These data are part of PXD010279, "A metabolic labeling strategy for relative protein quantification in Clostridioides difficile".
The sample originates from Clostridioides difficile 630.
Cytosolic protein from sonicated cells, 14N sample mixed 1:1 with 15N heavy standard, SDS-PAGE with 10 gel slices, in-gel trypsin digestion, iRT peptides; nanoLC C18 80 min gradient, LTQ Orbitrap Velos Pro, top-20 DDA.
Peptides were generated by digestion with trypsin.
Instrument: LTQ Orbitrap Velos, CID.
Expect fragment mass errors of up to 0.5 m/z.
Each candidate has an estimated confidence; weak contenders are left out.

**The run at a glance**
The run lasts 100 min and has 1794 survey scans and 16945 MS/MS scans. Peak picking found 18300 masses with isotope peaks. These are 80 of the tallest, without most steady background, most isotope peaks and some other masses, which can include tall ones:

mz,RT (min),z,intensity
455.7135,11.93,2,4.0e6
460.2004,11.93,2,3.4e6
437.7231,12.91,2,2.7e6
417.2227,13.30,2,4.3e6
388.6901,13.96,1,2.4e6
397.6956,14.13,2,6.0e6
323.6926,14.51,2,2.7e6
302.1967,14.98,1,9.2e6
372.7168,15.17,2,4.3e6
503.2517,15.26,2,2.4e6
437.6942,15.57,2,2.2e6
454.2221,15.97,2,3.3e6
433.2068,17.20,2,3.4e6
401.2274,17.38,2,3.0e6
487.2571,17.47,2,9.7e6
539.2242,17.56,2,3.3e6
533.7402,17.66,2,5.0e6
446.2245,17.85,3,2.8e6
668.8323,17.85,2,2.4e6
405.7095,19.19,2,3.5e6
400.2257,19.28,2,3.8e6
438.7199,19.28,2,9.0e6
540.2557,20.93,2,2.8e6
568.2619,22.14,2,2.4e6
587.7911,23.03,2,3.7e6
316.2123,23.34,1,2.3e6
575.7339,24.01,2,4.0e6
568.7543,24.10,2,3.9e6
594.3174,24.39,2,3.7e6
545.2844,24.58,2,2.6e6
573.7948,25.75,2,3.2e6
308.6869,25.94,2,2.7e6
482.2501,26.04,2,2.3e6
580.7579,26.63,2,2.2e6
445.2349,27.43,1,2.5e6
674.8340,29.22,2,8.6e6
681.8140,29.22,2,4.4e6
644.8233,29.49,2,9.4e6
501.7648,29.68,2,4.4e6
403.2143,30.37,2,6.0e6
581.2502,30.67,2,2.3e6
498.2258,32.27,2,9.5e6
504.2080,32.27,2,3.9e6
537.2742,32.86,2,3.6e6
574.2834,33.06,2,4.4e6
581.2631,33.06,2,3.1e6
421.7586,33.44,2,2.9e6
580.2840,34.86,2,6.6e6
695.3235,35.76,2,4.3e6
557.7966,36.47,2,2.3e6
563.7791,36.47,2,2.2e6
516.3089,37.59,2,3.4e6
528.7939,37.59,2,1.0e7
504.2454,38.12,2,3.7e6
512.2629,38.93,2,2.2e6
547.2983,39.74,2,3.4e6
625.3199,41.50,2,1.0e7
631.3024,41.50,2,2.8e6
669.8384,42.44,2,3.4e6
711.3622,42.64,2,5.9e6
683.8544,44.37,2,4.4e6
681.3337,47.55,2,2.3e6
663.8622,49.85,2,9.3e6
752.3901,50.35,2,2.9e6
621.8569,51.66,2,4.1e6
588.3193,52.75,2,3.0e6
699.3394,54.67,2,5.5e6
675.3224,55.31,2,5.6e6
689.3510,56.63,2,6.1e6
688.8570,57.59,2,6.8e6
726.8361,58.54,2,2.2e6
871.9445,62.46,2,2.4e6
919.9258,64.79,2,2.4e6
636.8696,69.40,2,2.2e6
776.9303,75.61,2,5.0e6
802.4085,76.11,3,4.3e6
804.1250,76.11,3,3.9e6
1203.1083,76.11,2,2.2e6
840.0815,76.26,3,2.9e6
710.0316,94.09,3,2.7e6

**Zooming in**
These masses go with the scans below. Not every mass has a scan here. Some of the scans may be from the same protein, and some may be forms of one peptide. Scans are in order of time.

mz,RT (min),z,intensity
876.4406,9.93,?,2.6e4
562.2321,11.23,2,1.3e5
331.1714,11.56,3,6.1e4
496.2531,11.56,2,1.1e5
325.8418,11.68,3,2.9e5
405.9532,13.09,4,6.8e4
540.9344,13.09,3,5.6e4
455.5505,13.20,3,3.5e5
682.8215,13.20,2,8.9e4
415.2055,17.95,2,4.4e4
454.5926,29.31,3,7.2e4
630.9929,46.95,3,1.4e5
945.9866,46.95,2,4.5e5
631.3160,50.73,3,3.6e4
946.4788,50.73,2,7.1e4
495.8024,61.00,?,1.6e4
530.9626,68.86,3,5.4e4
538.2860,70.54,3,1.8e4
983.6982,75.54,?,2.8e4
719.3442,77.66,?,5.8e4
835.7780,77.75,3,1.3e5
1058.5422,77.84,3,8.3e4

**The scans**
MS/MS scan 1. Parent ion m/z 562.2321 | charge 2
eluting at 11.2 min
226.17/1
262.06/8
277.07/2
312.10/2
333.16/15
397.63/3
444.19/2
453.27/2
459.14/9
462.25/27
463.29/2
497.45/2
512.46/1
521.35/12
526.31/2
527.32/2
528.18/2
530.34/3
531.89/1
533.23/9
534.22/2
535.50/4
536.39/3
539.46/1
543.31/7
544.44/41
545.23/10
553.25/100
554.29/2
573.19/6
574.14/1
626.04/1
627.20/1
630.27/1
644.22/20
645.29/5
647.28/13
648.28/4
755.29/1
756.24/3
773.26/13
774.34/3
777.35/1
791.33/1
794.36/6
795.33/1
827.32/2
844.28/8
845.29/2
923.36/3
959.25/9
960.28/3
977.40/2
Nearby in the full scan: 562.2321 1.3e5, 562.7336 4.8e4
Proposed sequence: EAEM[+15.9949]NAEADK
Match confidence: high
Source protein: Chaperone protein DnaK (dnaK, Q182E8)
Ions assigned: 262.06 y2, 333.16 y3, 462.25 y4, 533.23 y5, 647.28 y6, 794.36 y7, 397.63 y7^2, 923.36 y8, 453.27 y8-18^2, 312.10 b3-18, 459.14 b4-18, 573.19 b5-18, 644.22 b6-18, 773.26 b7-18, 844.28 b8-18, 959.25 b9-18, 553.25 precursor-18^2, 463.29 y4 M+1, 534.22 y5 M+1, 648.28 y6 M+1, 795.33 y7 M+1

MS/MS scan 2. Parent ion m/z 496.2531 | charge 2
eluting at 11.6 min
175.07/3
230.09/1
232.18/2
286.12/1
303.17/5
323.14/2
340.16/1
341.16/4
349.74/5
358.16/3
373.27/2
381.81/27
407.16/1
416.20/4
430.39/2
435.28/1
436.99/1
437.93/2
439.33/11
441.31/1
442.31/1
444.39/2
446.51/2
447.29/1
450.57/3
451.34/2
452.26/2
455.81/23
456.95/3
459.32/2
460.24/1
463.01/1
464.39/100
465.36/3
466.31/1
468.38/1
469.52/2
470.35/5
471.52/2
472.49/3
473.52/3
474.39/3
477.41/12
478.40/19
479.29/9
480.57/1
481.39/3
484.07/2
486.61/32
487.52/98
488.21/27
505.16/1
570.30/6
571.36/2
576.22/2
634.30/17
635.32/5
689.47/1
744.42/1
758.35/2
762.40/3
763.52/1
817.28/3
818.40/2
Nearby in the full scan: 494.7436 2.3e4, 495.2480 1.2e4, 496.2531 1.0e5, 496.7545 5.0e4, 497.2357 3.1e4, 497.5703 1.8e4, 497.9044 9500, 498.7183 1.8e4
Proposed sequence: NDKM[+15.9949]ALQR
Match confidence: high
Source protein: Chaperone protein DnaK (dnaK, Q182E8)
Ions assigned: 175.07 y1, 303.17 y2, 416.20 y3, 634.30 y5, 762.40 y6, 381.81 y6^2, 439.33 y7^2, 358.16 b3, 817.28 b7, 470.35 y4-17, 341.16 b3-17, 488.21 b4-17, 487.52 precursor-18^2, 635.32 y5 M+1, 763.52 y6 M+1

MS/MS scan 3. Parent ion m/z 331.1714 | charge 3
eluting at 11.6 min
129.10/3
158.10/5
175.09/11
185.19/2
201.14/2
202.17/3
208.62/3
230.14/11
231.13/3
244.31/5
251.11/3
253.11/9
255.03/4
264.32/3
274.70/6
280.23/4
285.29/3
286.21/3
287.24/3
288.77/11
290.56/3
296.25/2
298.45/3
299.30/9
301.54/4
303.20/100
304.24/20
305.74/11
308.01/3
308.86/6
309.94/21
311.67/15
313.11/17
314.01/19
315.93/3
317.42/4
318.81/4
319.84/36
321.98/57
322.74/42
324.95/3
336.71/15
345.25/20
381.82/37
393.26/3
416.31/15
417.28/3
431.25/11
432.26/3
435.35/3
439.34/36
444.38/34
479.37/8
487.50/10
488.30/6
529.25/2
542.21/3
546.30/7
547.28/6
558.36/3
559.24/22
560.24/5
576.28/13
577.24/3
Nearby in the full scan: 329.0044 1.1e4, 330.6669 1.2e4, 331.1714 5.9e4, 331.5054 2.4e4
The same neutral mass as scan 2, at another charge and at about the same time. The peaks in common include that scan's y1, y2, y3, y6^2 and y7^2.
Proposed sequence: NDKM[+15.9949]ALQR
Match confidence: high
Source protein: Chaperone protein DnaK (dnaK, Q182E8)
Ions assigned: 175.09 y1, 303.20 y2, 416.31 y3, 381.82 y6^2, 439.34 y7^2, 230.14 b2, 253.11 b4^2, 576.28 b5, 288.77 b5^2, 345.25 b6^2, 559.24 b5-17, 417.28 y3 M+1, 560.24 b5-17 M+1, 577.24 b5 M+1

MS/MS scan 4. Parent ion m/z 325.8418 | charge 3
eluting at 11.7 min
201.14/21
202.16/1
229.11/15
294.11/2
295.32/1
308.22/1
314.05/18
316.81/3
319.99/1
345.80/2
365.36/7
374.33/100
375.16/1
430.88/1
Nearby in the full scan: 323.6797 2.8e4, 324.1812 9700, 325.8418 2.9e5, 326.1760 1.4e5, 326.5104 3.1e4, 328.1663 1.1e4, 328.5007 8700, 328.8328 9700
Proposed sequence: DLGTGKEQK
Match confidence: high
Source protein: Chaperone protein DnaK (dnaK, Q182E8)
Ions assigned: 345.80 y6^2, 374.33 y7^2, 229.11 b2, 365.36 y7-18^2, 201.14 a2

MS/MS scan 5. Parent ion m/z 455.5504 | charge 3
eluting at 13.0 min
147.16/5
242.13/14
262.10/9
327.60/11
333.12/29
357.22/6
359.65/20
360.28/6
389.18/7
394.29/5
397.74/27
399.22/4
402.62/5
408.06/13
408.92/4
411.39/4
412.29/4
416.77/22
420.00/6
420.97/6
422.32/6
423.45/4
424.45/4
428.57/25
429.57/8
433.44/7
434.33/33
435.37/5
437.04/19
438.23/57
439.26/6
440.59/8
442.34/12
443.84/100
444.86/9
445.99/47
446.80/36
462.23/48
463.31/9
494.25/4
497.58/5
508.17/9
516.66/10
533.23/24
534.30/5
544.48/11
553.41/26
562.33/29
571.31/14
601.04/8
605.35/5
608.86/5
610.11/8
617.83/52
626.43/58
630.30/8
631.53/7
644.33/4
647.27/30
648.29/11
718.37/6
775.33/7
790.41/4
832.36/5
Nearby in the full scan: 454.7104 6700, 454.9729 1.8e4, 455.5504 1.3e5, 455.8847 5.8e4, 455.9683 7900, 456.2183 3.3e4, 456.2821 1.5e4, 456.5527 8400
Against scan 1, this peptide measures about 241.18 Da heavier. Recurring here: that scan's y2, y3, y4, y5, y6 and y7^2.
Proposed sequence: IKEAEM[+15.9949]NAEADK
Match confidence: high
Source protein: Chaperone protein DnaK (dnaK, Q182E8)
Ions assigned: 147.16 y1, 262.10 y2, 333.12 y3, 462.23 y4, 533.23 y5, 647.27 y6, 397.74 y7^2, 562.33 y10^2, 626.43 y11^2, 242.13 b2, 442.34 b4, 571.31 b5, 718.37 b6, 359.65 b6^2, 832.36 b7, 416.77 b7^2, 516.66 b9^2, 508.17 b9-17^2 or b9-18^2, 553.41 y10-18^2 or b5-18, 463.31 y4 M+1, 534.30 y5 M+1, 648.29 y6 M+1

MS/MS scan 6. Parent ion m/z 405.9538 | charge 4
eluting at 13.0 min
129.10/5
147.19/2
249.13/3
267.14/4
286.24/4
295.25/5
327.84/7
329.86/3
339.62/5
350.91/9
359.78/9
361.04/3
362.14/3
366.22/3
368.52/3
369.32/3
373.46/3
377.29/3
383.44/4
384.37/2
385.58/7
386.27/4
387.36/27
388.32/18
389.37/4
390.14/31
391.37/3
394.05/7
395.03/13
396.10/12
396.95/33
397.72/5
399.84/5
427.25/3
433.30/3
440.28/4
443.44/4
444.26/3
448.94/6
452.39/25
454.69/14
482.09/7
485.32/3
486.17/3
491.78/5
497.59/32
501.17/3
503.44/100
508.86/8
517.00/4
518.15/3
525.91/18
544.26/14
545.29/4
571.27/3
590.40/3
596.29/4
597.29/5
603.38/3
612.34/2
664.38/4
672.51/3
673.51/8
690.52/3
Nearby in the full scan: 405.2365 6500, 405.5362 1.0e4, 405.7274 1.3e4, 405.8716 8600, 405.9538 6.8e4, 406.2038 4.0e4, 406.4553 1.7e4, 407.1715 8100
Proposed sequence: IKEAEM[+15.9949]NAEADKQK
Match confidence: high
Source protein: Chaperone protein DnaK (dnaK, Q182E8)
Ions assigned: 147.19 y1, 395.03 y7^2, 525.91 y9^2, 503.44 y13^3, 454.69 y12-18^3, 359.78 b6^2 or y6^2, 452.39 y8^2 or b8^2

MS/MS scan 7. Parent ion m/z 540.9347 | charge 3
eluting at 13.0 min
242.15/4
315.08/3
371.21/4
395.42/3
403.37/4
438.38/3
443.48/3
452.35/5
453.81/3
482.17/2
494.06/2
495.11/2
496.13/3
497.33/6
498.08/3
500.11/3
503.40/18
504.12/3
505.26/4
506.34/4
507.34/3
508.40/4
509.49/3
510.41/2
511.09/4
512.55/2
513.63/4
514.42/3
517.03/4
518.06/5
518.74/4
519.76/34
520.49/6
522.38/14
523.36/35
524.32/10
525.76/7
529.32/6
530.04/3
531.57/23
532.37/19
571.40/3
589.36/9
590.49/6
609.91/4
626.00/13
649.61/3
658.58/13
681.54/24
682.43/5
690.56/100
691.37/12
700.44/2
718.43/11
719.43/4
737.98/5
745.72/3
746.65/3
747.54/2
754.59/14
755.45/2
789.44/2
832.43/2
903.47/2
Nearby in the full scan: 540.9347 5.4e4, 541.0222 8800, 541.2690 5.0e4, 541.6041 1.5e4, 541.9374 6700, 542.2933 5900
Relative to scan 5, this peptide measures about 256.15 Da heavier. Shared peaks include scan 5's b2 and b7. Moved by the same mass, divided by the ion's charge: that scan's y1 to 403.37 (y3 here), y3 to 589.36 (y5 here), y5 to 789.44 (y7 here), y10^2 to 690.56 (y12^2 here), y11^2 to 754.59 (y13^2 here).
Proposed sequence: IKEAEM[+15.9949]NAEADKQK
Match confidence: high
Source protein: Chaperone protein DnaK (dnaK, Q182E8)
Ions assigned: 403.37 y3, 589.36 y5, 789.44 y7, 626.00 y11^2, 690.56 y12^2, 754.59 y13^2, 503.40 y13^3, 242.15 b2, 371.21 b3, 832.43 b7, 681.54 y12-18^2, 718.43 y6 or b6

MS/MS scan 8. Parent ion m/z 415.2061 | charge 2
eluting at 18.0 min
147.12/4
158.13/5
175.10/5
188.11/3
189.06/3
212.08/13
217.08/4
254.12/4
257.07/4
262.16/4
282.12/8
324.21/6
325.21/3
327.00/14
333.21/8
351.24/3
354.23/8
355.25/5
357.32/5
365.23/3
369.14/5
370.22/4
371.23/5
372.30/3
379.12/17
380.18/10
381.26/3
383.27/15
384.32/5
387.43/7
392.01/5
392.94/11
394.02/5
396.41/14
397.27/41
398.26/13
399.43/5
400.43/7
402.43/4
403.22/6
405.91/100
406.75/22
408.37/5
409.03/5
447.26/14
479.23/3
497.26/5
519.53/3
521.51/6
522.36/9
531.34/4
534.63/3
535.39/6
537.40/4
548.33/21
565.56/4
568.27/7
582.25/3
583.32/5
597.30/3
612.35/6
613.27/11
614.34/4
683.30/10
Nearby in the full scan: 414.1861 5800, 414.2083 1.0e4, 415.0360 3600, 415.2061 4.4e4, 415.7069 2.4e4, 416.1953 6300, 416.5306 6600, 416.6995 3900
Proposed sequence: [-17.0265]-QAVTNADK
Match confidence: high
Source protein: Chaperone protein DnaK (dnaK, Q182E8)
Ions assigned: 147.12 y1, 262.16 y2, 333.21 y3, 447.26 y4, 548.33 y5, 282.12 b3, 383.27 b4, 497.26 b5, 568.27 b6, 683.30 b7, 365.23 b4-18, 479.23 b5-18, 254.12 a3, 405.91 precursor-18^2, 384.32 b4 M+1

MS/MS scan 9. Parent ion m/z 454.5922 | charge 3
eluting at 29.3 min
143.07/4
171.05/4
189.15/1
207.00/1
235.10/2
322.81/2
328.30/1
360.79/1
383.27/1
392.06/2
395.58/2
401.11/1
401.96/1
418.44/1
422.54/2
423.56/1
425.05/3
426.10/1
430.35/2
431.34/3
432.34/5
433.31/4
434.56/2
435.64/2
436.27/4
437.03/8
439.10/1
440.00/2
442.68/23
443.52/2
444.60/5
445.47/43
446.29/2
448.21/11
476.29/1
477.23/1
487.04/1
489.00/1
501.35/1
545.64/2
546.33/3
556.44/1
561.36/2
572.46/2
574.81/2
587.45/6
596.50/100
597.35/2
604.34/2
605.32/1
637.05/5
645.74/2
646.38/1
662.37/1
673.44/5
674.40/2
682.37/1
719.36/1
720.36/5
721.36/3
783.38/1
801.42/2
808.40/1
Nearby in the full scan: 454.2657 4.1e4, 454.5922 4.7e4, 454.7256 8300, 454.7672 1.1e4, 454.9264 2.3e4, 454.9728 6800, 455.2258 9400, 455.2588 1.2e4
Proposed sequence: AVTNADKTITSIK
Match confidence: high
Source protein: Chaperone protein DnaK (dnaK, Q182E8)
Ions assigned: 448.21 y4, 596.50 y11^2, 171.05 b2, 143.07 a2

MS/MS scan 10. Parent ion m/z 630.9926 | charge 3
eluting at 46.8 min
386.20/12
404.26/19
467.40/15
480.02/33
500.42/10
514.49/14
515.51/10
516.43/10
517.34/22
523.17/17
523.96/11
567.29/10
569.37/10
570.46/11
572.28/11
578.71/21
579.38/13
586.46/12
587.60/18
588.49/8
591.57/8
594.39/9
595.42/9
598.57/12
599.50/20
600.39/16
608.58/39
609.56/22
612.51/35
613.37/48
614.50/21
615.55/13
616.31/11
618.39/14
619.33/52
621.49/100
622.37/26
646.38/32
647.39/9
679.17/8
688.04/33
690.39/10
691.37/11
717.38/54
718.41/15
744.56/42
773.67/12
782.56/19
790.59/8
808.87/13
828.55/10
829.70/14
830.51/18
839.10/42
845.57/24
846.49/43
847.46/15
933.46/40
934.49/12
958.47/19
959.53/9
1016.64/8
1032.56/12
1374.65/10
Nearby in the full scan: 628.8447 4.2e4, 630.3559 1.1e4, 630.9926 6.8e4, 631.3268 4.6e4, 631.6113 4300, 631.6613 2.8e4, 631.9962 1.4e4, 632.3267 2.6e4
Proposed sequence: ITITSNTNLSEAEIEQK
Match confidence: high
Source protein: Chaperone protein DnaK (dnaK, Q182E8)
Ions assigned: 404.26 y3, 517.34 y4, 646.38 y5, 717.38 y6, 846.49 y7, 933.46 y8, 467.40 y8^2, 782.56 y14^2, 839.10 y15^2, 516.43 b5, 845.57 b8, 958.47 b9, 480.02 b9^2, 1374.65 b13, 688.04 b13^2, 744.56 b14^2, 808.87 b15^2, 386.20 y3-18, 613.37 b6-17, 514.49 b10-18^2, 614.50 b6-17 M+1, 647.39 y5 M+1, 718.41 y6 M+1, 847.46 y7 M+1, 934.49 y8 M+1, 959.53 b9 M+1

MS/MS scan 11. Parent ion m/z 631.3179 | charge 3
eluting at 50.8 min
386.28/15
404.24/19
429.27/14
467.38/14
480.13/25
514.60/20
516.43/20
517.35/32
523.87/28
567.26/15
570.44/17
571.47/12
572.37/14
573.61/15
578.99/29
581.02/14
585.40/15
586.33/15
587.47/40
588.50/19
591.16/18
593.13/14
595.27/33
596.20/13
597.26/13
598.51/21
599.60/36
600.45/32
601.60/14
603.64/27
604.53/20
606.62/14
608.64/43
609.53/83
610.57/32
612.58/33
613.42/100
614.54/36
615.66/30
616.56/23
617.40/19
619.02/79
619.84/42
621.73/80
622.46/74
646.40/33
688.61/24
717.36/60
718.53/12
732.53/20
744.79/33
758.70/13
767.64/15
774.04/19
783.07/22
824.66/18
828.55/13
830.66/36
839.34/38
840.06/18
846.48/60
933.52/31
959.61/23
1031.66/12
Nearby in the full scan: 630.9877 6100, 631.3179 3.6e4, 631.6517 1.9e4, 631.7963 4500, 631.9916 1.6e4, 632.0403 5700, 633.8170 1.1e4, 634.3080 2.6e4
Against scan 10, the neutral mass is about 0.98 Da heavier. Recurring here: scan 10's b14^2, y3, y4, y5, y6, y8, y8^2 and y15^2.
Proposed sequence: ITITSNTN[+0.9840]LSEAEIEQK
Match confidence: medium
Other possibilities: ITITSN[+0.9840]TNLSEAEIEQK - very low
Source protein: Chaperone protein DnaK (dnaK, Q182E8)
Ions assigned, assuming the first: 404.24 y3, 517.35 y4, 646.40 y5, 717.36 y6, 933.52 y8, 467.38 y8^2, 732.53 y13^2, 783.07 y14^2, 839.34 y15^2, 429.27 b4, 516.43 b5, 959.61 b9, 688.61 b13^2, 744.79 b14^2, 386.28 y3-18, 523.87 y9^2 or b10^2, 846.48 y7 or b8, 718.53 y6 M+1

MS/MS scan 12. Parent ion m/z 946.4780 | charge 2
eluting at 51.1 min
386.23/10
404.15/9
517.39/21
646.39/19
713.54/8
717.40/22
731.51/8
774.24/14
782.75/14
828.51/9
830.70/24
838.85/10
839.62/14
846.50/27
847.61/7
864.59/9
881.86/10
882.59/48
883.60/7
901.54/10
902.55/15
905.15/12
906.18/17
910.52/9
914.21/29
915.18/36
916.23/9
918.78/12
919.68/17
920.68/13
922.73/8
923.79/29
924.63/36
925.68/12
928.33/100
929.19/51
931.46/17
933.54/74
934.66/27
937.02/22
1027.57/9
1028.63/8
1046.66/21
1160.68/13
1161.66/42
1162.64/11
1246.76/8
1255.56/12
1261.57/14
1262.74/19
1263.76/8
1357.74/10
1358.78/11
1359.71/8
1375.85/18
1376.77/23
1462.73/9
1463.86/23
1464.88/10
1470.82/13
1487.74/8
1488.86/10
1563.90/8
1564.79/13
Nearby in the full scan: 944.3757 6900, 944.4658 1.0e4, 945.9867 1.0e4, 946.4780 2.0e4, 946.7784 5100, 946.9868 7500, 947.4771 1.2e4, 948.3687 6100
Compared with scan 10, this peptide measures about 0.99 Da heavier. The peaks in common include that scan's y4, y5, y6 and y8.
Proposed sequence: ITITSNTN[+0.9840]LSEAEIEQK
Match confidence: fairly high
Source protein: Chaperone protein DnaK (dnaK, Q182E8)
Ions assigned: 517.39 y4, 646.39 y5, 717.40 y6, 933.54 y8, 1161.66 y10, 1262.74 y11, 1376.77 y12, 1463.86 y13, 1564.79 y14, 839.62 y15^2, 731.51 b7, 1246.76 b12, 1375.85 b13, 1488.86 b14, 713.54 b7-18, 1357.74 b13-18, 1470.82 b14-18, 828.51 b8-18 or y7-18, 846.50 y7 or b8, 1046.66 y9 or b10, 1358.78 y12-18 or b13-17, 934.66 y8 M+1, 1162.64 y10 M+1, 1263.76 y11 M+1, 1464.88 y13 M+1

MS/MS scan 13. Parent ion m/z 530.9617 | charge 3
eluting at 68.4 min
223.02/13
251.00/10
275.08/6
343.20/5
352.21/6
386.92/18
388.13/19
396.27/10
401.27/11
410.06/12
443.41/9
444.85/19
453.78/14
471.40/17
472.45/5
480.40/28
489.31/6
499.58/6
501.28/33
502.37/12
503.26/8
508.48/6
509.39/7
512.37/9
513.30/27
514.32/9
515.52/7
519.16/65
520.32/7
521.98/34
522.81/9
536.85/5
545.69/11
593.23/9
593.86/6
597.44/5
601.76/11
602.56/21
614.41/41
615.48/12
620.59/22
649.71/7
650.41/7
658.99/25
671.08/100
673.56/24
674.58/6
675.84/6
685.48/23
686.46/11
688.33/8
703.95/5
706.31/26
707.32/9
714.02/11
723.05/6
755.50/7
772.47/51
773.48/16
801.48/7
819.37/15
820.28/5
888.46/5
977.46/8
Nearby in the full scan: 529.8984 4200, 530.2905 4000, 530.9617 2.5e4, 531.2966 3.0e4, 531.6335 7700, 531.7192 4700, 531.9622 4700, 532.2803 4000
Proposed sequence: SYTPQEISAIILQK
Match confidence: high
Source protein: Chaperone protein DnaK (dnaK, Q182E8)
Ions assigned: 275.08 y2, 388.13 y3, 501.28 y4, 614.41 y5, 685.48 y6, 343.20 y6^2, 772.47 y7, 386.92 y7^2, 443.41 y8^2, 620.59 y11^2, 671.08 y12^2, 251.00 b2, 352.21 b3, 706.31 b6, 819.37 b7, 410.06 b7^2, 453.78 b8^2, 977.46 b9, 489.31 b9^2, 545.69 b10^2, 602.56 b11^2, 658.99 b12^2, 723.05 b13^2, 597.44 y5-17, 755.50 y7-17, 688.33 b6-18, 401.27 b7-18^2, 888.46 b8-18, 444.85 b8-18^2, 480.40 b9-18^2, 536.85 b10-18^2, 714.02 b13-18^2, 223.02 a2, 502.37 y4 M+1, 615.48 y5 M+1, 686.46 y6 M+1, 707.32 b6 M+1, 773.48 y7 M+1, 820.28 b7 M+1

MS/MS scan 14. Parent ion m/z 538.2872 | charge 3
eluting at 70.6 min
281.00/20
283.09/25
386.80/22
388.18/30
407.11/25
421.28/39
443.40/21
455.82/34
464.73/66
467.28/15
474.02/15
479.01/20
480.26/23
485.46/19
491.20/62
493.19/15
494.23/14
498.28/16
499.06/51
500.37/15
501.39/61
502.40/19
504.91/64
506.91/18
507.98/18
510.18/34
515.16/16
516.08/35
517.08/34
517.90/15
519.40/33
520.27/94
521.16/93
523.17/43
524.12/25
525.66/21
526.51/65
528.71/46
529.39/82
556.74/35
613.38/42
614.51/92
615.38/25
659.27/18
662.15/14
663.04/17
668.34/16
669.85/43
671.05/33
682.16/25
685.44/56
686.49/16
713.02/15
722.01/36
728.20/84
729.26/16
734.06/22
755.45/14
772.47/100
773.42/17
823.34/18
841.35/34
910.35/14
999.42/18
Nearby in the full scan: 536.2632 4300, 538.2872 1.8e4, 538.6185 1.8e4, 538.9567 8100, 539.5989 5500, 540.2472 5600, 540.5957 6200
Against scan 13, this peptide measures about 21.98 Da heavier. The peaks in common include scan 13's y3, y4, y5, y6, y7, y7^2 and y8^2. Moved by the same mass, divided by the ion's charge: scan 13's b6 to 728.20, b7 to 841.35, b7^2 to 421.28, b8^2 to 464.73, b9 to 999.42.
Proposed sequence: SYTPQEISAIILQK with a sodium ion in place of a proton (+21.982 Da); the site is not settled
Match confidence: fairly high
Source protein: Chaperone protein DnaK (dnaK, Q182E8)
Ions assigned: 388.18 y3, 501.39 y4, 614.51 y5, 685.44 y6, 772.47 y7, 386.80 y7^2, 443.40 y8^2, 682.16 y12^2, 728.20 b6, 841.35 b7, 421.28 b7^2, 464.73 b8^2, 999.42 b9, 500.37 b9^2, 556.74 b10^2, 613.38 b11^2, 669.85 b12^2, 734.06 b13^2, 823.34 b7-18, 910.35 b8-18, 455.82 b8-18^2, 491.20 b9-18^2, 502.40 y4 M+1, 615.38 y5 M+1, 686.49 y6 M+1, 729.26 b6 M+1, 773.42 y7 M+1

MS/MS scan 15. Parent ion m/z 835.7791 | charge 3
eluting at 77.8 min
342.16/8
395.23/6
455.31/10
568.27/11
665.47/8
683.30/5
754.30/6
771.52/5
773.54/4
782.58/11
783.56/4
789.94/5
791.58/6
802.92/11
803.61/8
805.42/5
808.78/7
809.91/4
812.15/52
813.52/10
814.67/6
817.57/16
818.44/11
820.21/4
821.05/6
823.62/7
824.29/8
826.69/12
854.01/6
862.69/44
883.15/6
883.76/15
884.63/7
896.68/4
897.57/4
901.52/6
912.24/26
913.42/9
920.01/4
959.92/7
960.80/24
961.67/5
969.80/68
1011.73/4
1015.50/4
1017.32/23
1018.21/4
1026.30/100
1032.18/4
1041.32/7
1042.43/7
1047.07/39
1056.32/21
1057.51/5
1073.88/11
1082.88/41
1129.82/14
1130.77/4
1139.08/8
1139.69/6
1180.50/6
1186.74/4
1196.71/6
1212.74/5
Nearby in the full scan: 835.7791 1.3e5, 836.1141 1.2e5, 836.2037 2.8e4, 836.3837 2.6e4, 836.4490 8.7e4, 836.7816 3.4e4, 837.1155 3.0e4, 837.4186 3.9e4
Proposed sequence: DLLLLDVTPLSLGIETM[+15.9949]GNVM[+15.9949]TK
Match confidence: high
Source protein: Chaperone protein DnaK (dnaK, Q182E8)
Ions assigned: 395.23 y3, 1042.43 y9, 1212.74 y11, 862.69 y16^2, 969.80 y18^2, 1026.30 y19^2, 1082.88 y20^2, 1139.08 y21^2, 342.16 b3, 455.31 b4, 568.27 b5, 683.30 b6, 782.58 b7, 883.76 b8, 1056.32 b20^2, 1129.82 b21^2, 802.92 y15-18^2, 1017.32 y19-18^2, 1047.07 b20-18^2, 665.47 y6 or b6-18, 812.15 y15^2 or y7, 912.24 y17^2 or b17-18^2, 783.56 b7 M+1, 884.63 b8 M+1

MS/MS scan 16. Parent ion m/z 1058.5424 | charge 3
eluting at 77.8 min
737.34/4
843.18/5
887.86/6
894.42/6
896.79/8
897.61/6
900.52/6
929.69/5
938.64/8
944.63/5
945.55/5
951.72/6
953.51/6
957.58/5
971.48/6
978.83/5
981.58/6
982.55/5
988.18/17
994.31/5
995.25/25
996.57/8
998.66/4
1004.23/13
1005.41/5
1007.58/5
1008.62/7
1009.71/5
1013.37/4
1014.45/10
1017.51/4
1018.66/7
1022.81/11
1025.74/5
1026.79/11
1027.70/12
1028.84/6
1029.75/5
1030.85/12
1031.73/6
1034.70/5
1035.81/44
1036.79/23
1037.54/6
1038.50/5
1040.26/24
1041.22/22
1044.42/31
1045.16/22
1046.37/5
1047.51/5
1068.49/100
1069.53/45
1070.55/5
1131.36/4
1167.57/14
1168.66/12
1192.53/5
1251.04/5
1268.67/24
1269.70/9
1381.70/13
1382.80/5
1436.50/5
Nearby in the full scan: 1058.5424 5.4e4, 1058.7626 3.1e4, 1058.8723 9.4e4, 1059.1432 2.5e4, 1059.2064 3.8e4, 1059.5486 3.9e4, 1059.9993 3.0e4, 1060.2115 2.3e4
Proposed sequence: LKSDAESYLGQTVTEAVITVPAYFTDAQR
Match confidence: fairly high
Source protein: Chaperone protein DnaK (dnaK, Q182E8)
Ions assigned: 737.34 y6, 900.52 y7, 971.48 y8, 1068.49 y9, 1167.57 y10, 1268.67 y11, 1381.70 y12, 894.42 b8, 1007.58 b9, 1192.53 b11, 1004.23 b19^2, 995.25 b19-18^2, 1044.42 b20-18^2, 1069.53 y9 M+1, 1168.66 y10 M+1, 1269.70 y11 M+1, 1382.80 y12 M+1

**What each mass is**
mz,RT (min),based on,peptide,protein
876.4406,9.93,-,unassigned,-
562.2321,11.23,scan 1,EAEM[+15.9949]NAEADK,dnaK
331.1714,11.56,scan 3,NDKM[+15.9949]ALQR,dnaK
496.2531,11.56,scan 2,NDKM[+15.9949]ALQR,dnaK
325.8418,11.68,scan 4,DLGTGKEQK,dnaK
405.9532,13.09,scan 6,IKEAEM[+15.9949]NAEADKQK,dnaK
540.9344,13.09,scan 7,IKEAEM[+15.9949]NAEADKQK,dnaK
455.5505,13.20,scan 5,IKEAEM[+15.9949]NAEADK,dnaK
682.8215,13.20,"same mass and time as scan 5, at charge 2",IKEAEM[+15.9949]NAEADK,dnaK
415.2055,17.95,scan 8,[-17.0265]-QAVTNADK,dnaK
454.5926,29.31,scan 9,AVTNADKTITSIK,dnaK
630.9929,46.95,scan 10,ITITSNTNLSEAEIEQK,dnaK
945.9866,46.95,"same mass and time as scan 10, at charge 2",ITITSNTNLSEAEIEQK,dnaK
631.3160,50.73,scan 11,ITITSNTN[+0.9840]LSEAEIEQK (site uncertain),dnaK
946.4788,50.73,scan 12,ITITSNTN[+0.9840]LSEAEIEQK,dnaK
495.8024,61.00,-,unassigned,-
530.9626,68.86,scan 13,SYTPQEISAIILQK,dnaK
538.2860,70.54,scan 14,SYTPQEISAIILQK with a sodium ion in place of a proton (+21.982 Da); the site is not settled,dnaK
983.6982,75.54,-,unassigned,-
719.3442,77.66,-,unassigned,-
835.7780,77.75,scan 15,DLLLLDVTPLSLGIETM[+15.9949]GNVM[+15.9949]TK,dnaK
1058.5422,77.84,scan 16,LKSDAESYLGQTVTEAVITVPAYFTDAQR,dnaK

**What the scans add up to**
- Scans 1, 2, 3, 4, 5, 6, 7, 8, 9, 10, 11, 12, 13, 14, 15 and 16: 11 peptides of Chaperone protein DnaK (dnaK, Q182E8). These scans cover residues 57-70, 85-127, 226-233, 360-382 and 462-501 of its 615 residues.